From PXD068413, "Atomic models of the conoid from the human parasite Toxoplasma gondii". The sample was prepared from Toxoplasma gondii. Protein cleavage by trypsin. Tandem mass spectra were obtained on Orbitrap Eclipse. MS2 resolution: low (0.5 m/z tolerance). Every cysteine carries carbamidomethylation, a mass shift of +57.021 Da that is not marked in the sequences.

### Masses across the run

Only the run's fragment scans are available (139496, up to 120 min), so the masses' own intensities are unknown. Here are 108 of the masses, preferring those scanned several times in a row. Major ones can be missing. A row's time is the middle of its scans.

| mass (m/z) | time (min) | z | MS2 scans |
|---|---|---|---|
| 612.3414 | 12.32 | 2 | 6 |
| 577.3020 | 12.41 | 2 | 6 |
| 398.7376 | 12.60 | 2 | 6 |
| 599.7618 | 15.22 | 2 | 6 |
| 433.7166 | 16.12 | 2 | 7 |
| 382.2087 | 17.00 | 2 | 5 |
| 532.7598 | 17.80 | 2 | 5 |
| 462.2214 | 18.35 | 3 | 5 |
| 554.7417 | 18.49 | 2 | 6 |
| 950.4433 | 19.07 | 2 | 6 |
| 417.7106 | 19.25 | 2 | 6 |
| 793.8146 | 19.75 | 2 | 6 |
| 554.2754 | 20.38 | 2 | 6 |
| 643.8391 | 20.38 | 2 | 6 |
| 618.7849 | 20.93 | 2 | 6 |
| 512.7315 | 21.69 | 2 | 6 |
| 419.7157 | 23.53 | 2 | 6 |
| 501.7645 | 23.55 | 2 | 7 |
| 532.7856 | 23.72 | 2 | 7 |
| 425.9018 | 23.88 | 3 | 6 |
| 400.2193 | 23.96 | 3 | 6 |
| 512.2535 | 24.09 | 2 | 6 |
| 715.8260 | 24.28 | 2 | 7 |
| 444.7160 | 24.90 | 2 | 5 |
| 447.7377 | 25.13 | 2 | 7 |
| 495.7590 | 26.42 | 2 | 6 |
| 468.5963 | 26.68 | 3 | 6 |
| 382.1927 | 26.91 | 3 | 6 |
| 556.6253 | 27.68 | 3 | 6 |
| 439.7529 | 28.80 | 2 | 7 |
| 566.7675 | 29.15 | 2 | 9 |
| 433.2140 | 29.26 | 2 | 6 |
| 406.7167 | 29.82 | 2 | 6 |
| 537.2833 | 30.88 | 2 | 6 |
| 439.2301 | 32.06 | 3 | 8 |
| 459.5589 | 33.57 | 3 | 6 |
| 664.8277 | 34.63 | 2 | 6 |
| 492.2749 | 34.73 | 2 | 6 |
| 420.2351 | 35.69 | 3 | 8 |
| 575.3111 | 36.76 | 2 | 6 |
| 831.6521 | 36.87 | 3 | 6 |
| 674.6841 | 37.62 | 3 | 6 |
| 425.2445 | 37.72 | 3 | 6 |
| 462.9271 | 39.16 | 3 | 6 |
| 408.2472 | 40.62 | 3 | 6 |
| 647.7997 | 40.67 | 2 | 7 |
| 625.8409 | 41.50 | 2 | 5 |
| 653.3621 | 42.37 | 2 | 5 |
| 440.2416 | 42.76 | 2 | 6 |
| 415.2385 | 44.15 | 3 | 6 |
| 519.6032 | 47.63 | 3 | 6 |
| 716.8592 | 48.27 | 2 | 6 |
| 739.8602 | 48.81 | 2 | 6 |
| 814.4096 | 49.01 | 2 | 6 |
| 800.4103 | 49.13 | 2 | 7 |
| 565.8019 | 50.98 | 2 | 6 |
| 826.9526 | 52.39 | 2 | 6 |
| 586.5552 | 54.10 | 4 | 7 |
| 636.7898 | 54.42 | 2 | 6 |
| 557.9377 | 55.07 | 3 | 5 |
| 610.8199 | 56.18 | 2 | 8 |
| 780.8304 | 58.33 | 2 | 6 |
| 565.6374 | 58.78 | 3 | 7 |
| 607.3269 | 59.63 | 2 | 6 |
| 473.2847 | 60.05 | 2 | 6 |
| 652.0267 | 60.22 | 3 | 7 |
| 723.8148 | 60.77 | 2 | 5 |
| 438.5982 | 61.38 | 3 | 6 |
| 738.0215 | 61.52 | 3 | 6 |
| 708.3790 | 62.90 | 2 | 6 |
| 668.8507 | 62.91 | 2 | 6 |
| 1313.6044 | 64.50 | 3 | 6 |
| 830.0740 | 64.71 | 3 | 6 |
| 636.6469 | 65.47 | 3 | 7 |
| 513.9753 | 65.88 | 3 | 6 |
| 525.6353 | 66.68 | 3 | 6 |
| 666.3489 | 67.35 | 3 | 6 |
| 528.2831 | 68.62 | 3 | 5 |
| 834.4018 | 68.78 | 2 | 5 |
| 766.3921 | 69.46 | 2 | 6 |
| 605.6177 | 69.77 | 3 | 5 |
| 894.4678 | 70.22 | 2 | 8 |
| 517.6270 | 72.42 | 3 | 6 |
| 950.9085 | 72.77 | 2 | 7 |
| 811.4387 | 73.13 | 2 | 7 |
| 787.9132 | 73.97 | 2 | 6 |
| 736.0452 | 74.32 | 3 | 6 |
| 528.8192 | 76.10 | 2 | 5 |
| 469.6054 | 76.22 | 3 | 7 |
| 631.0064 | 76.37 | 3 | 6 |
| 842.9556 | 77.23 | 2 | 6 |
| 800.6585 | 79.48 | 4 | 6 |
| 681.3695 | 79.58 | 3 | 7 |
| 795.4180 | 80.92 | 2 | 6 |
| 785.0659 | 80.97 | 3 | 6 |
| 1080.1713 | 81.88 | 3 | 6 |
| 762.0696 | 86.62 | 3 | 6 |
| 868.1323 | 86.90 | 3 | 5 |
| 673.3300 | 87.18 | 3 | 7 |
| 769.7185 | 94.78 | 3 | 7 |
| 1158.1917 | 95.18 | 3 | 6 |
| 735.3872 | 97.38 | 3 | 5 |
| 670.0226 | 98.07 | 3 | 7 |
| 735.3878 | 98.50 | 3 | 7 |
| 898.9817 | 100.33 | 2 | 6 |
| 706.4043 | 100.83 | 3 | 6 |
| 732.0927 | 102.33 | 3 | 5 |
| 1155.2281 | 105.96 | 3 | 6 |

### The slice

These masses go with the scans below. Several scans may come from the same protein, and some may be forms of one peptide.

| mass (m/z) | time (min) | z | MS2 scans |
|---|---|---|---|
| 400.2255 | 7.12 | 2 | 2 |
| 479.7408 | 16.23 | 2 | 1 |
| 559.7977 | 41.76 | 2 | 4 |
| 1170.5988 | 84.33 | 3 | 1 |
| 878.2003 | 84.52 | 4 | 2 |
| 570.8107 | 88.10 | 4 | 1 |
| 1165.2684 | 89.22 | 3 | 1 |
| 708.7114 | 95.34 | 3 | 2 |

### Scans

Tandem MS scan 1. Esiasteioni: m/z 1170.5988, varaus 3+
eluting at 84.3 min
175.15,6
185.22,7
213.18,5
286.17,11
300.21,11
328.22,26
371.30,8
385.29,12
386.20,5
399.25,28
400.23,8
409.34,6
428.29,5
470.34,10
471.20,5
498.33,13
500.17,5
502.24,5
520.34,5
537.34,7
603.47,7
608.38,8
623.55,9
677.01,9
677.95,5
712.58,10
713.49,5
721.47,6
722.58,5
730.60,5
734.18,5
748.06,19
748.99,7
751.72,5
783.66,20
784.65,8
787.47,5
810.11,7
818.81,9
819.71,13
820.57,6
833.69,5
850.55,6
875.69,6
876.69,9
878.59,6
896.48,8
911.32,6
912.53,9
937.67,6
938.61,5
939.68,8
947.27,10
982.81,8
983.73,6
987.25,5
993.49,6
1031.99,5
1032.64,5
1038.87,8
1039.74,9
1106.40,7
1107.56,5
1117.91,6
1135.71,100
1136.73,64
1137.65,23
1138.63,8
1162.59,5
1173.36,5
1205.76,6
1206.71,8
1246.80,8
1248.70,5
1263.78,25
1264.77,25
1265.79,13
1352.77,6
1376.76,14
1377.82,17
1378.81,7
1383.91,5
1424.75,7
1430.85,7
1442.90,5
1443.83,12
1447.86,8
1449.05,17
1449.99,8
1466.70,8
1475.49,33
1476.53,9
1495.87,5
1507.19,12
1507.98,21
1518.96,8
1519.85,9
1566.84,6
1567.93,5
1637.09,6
Matched peaks: 1135.71 = y10 | 1136.73 = y10 M+1 | 399.25 = b4 | 328.22 = b3 | 1263.78 = y11 | 1376.76 = y12 | 498.33 = b5 | 1507.19 = y28++ | 300.21 = a3 | 470.34 = a5 | 371.30 = a4 | 1447.86 = y13 | 400.23 = b4 M+1 | 1518.96 = y14 | 608.38 = y5 | 185.22 = a2 | 1430.85 = y13-NH3 | 537.34 = y4 | 175.15 = y1 | 721.47 = y6 | 409.34 = y3 | 850.55 = y7 | 213.18 = b2
Assignment: VLDAVPPSTHPM(ox)TQLVM(ox)AAAALQPTSELAQAYR
Probability correct: 0.98
Close rivals: none found

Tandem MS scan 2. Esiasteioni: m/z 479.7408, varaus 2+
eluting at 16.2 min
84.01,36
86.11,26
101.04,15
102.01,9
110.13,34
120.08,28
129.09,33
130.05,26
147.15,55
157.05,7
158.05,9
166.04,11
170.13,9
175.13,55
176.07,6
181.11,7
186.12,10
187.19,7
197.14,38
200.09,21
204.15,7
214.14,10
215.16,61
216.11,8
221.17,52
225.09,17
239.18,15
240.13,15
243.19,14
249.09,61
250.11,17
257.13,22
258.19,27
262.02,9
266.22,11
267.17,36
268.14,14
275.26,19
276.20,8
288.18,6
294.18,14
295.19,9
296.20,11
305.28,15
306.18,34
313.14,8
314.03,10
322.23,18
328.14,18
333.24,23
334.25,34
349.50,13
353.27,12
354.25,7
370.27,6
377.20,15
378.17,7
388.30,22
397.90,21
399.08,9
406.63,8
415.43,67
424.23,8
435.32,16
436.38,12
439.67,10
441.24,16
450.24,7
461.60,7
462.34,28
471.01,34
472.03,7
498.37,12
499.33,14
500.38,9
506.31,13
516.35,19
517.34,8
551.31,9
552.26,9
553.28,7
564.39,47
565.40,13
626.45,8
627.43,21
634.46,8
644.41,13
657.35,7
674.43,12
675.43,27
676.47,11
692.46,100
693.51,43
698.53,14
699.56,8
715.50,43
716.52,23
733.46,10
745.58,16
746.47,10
Matched peaks: 692.46 = y5 | 415.43 = y6++ | 249.09 = b2-H2O | 175.13 = y1 | 564.39 = y4 | 693.51 = y5 M+1 | 267.17 = b2 | 110.13 = imm. H | 471.01 = prec-H2O++ | 120.08 = imm. F | 86.11 = imm. L/I | 322.23 = y2 | 435.32 = y3 | 239.18 = a2 | 377.20 = b3-H2O | 506.31 = b4-H2O | 565.40 = y4 M+1 | 157.05 = y1-H2O
Assignment: EHQELFR
Probability correct: 0.99
Close rivals: none found

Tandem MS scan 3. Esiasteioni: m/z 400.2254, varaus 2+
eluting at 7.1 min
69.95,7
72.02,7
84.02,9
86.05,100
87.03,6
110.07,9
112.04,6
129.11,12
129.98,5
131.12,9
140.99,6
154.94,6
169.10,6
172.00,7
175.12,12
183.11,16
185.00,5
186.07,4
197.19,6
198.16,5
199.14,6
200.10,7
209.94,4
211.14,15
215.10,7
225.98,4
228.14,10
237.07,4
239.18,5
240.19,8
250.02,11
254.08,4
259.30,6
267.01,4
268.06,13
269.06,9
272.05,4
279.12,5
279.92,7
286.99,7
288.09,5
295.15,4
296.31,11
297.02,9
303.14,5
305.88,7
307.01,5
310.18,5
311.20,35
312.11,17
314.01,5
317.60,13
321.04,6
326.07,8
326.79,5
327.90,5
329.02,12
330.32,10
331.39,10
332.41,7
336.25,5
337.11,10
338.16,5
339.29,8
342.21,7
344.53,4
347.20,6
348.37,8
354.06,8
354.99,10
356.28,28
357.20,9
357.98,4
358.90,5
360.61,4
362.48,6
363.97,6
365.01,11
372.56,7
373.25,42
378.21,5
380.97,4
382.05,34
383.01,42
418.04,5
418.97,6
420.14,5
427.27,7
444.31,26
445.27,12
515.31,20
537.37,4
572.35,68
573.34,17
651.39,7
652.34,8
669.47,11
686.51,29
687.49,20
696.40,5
Matched peaks: 572.35 = y6 | 373.25 = y3 | 686.51 = y7 | 356.28 = b4 | 444.31 = y4 | 515.31 = y5 | 573.34 = y6 M+1 | 211.14 = b2-NH3 | 175.12 = y1 | 228.14 = b2 | 357.20 = b4 M+1 | 339.29 = b4-NH3
Assignment: LNGAAPTR
Probability correct: 0.99
Close rivals: none found

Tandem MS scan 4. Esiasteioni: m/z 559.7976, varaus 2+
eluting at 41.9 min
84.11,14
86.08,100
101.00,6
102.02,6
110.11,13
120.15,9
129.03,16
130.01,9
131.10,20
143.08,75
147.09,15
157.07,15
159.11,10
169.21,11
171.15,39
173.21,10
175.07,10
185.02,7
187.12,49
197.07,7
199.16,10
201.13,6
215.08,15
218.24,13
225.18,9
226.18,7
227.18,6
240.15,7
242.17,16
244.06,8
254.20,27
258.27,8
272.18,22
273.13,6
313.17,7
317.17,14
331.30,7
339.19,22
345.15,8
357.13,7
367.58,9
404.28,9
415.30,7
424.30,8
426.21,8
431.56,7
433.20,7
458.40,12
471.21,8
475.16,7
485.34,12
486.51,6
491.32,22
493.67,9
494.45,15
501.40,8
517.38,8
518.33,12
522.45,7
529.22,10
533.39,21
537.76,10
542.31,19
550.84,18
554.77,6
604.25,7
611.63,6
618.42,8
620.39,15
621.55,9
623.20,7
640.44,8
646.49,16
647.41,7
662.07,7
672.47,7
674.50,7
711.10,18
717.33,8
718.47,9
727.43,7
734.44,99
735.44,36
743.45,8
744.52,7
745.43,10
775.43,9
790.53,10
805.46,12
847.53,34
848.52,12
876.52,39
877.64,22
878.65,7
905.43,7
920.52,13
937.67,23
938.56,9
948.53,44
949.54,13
Matched peaks: 86.08 = imm. L/I | 734.44 = y6 | 143.08 = a2 | 948.53 = y8 | 171.15 = b2 | 735.44 = y6 M+1 | 847.53 = y7 | 254.20 = b3-H2O | 491.32 = y4 | 272.18 = b3 | 550.84 = prec-H2O++ | 147.09 = y1 | 620.39 = y5 | 218.24 = y2 | 949.54 = y8 M+1 | 848.52 = y7 M+1 | 424.30 = y7++ | 717.33 = y6-NH3 | 331.30 = y3 | 313.17 = y3-H2O | 201.13 = y2-NH3
Assignment: GLTINECLAK
Probability correct: 0.99
Close rivals: none found

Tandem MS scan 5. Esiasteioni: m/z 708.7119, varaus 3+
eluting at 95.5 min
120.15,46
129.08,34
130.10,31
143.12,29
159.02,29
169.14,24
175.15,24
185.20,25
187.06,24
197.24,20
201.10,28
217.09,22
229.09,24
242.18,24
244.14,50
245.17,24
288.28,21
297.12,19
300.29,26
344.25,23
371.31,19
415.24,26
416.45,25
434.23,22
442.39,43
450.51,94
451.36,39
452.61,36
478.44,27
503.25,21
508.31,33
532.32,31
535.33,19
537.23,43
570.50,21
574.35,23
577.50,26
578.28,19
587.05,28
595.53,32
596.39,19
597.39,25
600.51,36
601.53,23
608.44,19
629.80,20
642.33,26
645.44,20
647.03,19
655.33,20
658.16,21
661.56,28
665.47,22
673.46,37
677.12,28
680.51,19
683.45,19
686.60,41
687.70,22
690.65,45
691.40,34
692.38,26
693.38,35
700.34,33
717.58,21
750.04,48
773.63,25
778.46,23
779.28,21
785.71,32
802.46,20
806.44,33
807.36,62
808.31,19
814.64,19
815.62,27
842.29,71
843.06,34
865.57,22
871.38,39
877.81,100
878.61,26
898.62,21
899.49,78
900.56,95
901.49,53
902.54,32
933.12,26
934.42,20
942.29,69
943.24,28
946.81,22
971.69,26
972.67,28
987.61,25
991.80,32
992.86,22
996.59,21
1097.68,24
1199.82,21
Matched peaks: 877.81 = y17++ | 842.29 = y16++ | 942.29 = y18++ | 244.14 = y2 | 750.04 = y14++ | 442.39 = b5 | 871.38 = y8 | 600.51 = y11++ | 129.08 = y1-H2O | 806.44 = y15++ | 991.80 = y19++ | 143.12 = b2 | 661.56 = y19+++ | 677.12 = b14++ | 242.18 = b3 | 996.59 = b11 | 371.31 = b4 or b8++
Assignment: AAVEAALDALAEKVQEAAEPK
Probability correct: 0.99
Close rivals: none found

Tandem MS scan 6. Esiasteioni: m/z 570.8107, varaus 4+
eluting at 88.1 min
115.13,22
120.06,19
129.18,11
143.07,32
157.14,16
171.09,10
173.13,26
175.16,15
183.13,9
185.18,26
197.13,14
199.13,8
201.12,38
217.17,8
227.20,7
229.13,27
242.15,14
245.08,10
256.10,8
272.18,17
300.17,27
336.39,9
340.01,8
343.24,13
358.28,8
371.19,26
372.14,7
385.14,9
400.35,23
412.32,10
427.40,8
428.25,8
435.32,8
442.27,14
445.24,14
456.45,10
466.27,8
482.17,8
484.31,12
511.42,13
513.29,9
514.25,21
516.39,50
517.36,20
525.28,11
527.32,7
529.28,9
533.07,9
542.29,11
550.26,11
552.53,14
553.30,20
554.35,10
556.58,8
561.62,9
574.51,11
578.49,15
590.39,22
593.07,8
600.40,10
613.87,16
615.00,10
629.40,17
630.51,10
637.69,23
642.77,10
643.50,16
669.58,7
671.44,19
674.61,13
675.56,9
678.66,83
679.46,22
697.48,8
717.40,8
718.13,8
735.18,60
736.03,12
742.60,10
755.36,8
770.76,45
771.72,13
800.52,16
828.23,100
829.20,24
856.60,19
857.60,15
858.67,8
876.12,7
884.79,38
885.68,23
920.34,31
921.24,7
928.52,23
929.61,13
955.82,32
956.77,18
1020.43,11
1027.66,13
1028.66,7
Compared with scan 5, the neutral mass is about 156.10 Da heavier. Recurring here: scan 5's b2, b3 and b5. Shifted by that mass, divided by the ion's charge: scan 5's y2 to 400.35 (y3 here), y8 to 1027.66 (y9 here), y11++ to 678.66 (y12++ here), y14++ to 828.23 (y15++ here), y15++ to 884.79 (y16++ here).
Matched peaks: 828.23 = y15++ | 678.66 = y12++ | 735.18 = y13++ | 770.76 = y14++ | 884.79 = y16++ | 143.07 = b2 | 955.82 = y18++ | 920.34 = y17++ | 371.19 = b4 | 928.52 = y8 | 400.35 = y3 | 115.13 = a2 | 514.25 = y14+++ or y9++ | 671.44 = y6 | 800.52 = y7 | 157.14 = y1-H2O | 175.16 = y1 | 442.27 = b5 | 242.15 = b3 | 1027.66 = y9 | 929.61 = y8 M+1 | 600.40 = y5 | 642.77 = y11++ | 529.28 = y4 | 513.29 = b6 | 669.58 = y12-H2O++ | 1028.66 = y9 M+1 | 372.14 = b4 M+1
Assignment: AAVEAALDALAEKVQEAAEPKR
Probability correct: 0.99
Close rivals: none found

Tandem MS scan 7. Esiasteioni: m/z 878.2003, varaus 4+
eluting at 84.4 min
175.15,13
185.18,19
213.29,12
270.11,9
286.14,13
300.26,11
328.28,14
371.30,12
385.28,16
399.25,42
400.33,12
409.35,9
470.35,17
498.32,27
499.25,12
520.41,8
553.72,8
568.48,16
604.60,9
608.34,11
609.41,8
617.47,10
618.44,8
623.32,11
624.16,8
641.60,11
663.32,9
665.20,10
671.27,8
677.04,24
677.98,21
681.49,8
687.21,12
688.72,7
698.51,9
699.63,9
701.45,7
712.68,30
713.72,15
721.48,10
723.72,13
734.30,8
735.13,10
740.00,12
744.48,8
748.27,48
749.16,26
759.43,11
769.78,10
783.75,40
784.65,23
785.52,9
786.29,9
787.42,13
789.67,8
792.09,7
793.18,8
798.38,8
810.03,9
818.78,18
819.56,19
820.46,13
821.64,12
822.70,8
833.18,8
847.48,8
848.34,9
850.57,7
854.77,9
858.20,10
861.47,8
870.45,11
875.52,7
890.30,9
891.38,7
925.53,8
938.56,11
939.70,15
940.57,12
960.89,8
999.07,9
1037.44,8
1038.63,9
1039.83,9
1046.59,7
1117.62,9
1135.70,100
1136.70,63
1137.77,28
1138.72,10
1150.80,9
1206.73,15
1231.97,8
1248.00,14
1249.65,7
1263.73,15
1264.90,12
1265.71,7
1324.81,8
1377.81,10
Same neutral mass as scan 1, in a different charge state and at about the same time. Shared peaks include that scan's b5, y1, y3, y5, y6, y7, y10 and y11.
Matched peaks: 1135.70 = y10 | 1136.70 = y10 M+1 | 399.25 = b4 | 498.32 = b5 | 185.18 = a2 | 470.35 = a5 | 568.48 = y10++ | 1263.73 = y11 | 328.28 = b3 | 175.15 = y1 | 213.29 = b2 | 371.30 = a4 | 1264.90 = y11 M+1 | 499.25 = b5 M+1 | 400.33 = b4 M+1 | 300.26 = a3 | 608.34 = y5 | 721.48 = y6 | 1117.62 = y10-H2O | 409.35 = y3 | 1038.63 = y9 | 925.53 = b17++ | 850.57 = y7
Assignment: VLDAVPPSTHPM(ox)TQLVM(ox)AAAALQPTSELAQAYR
Probability correct: 0.99
Close rivals: none found

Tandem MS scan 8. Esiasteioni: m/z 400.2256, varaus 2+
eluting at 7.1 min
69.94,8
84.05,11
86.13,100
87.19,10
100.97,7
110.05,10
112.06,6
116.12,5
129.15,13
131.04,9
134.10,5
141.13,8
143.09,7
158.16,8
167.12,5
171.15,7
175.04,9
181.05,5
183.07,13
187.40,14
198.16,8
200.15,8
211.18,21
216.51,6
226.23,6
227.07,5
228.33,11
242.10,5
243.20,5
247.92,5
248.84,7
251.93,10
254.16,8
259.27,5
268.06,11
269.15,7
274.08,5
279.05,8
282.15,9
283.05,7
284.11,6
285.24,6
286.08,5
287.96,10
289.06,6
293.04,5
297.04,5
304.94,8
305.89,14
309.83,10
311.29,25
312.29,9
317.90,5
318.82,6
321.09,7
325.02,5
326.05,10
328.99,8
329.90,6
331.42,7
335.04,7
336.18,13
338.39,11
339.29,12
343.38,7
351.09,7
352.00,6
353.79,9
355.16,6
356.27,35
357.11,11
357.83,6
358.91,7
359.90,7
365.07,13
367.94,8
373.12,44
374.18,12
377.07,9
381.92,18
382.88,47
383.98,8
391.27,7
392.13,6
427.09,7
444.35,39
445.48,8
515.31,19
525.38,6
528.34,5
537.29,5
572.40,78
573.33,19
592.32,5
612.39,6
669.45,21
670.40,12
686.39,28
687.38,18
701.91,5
Same precursor as scan 3 and at about the same time. Recurring here: scan 3's b2, b4, y1, y3, y4, y5, y6 and y7.
Matched peaks: 572.40 = y6 | 373.12 = y3 | 444.35 = y4 | 356.27 = b4 | 686.39 = y7 | 211.18 = b2-NH3 | 573.33 = y6 M+1 | 515.31 = y5 | 374.18 = y3 M+1 | 228.33 = b2 | 357.11 = b4 M+1 | 175.04 = y1 | 200.15 = a2 | 445.48 = y4 M+1 | 158.16 = y1-NH3 | 285.24 = b3
Assignment: LNGAAPTR
Probability correct: 0.98
Close rivals: none found

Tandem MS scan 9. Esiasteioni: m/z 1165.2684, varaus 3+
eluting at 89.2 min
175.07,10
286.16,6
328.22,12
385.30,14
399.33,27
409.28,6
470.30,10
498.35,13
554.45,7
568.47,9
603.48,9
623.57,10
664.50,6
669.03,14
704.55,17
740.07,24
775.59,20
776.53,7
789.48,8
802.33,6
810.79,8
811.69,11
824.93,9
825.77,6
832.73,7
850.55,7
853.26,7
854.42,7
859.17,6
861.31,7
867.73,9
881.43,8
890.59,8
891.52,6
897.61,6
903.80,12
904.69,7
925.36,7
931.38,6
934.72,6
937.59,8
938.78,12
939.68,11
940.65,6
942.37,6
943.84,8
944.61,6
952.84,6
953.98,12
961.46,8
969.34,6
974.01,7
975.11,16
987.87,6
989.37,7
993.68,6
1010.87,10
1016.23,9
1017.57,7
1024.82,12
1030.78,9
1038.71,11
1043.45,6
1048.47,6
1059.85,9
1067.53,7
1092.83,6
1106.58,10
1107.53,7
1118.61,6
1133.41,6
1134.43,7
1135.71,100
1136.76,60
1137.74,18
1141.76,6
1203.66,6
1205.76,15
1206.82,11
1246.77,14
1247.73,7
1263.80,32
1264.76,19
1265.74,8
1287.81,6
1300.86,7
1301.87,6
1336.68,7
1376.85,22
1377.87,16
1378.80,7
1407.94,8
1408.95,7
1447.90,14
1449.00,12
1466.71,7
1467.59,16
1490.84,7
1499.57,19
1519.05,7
Compared with scan 7, this peptide measures about 15.99 Da lighter. The peaks in common include that scan's b4, b5, y3, y7, y9, y10, y10++ and y11.
Matched peaks: 1135.71 = y10 | 1136.76 = y10 M+1 | 1263.80 = y11 | 399.33 = b4 | 1376.85 = y12 | 1264.76 = y11 M+1 | 704.55 = y6-NH3 | 1377.87 = y12 M+1 | 1246.77 = y11-NH3 | 1447.90 = y13 | 498.35 = b5 | 1449.00 = y13 M+1 | 328.22 = b3 | 1038.71 = y9 | 1059.85 = b21++ | 568.47 = y10++ | 937.59 = y8 | 1247.73 = y11-NH3 M+1 | 1490.84 = b14 | 1519.05 = y14 | 1017.57 = b10 | 850.55 = y7 | 409.28 = y3 | 664.50 = a7
Assignment: VLDAVPPSTHPM(ox)TQLVMAAAALQPTSELAQAYR
Probability correct: 0.70
Close rivals: VLDAVPPSTHPMTQLVM(ox)AAAALQPTSELAQAYR, 0.30

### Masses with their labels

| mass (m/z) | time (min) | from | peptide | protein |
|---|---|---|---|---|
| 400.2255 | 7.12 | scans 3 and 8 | LNGAAPTR | Citrate synthase (S8GIJ1) |
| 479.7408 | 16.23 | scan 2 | EHQELFR | Citrate synthase (S8GIJ1) |
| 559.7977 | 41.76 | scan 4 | GLTINECLAK | Citrate synthase (S8GIJ1) |
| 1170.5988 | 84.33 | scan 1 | VLDAVPPSTHPM(ox)TQLVM(ox)AAAALQPTSELAQAYR | Citrate synthase (S8GIJ1) |
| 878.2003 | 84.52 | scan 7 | VLDAVPPSTHPM(ox)TQLVM(ox)AAAALQPTSELAQAYR | Citrate synthase (S8GIJ1) |
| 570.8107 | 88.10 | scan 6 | AAVEAALDALAEKVQEAAEPKR | Citrate synthase (S8GIJ1) |
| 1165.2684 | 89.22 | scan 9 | VLDAVPPSTHPM(ox)TQLVMAAAALQPTSELAQAYR (site uncertain) | Citrate synthase (S8GIJ1) |
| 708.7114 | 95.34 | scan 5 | AAVEAALDALAEKVQEAAEPK | Citrate synthase (S8GIJ1) |

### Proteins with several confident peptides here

- Scans 1, 2, 3, 4, 5, 6, 7, 8 and 9: 6 peptides of Citrate synthase (TGME49_268890, S8GIJ1). These scans cover residues 105-126, 176-185, 246-278, 342-348 and 411-418 of its 560 residues.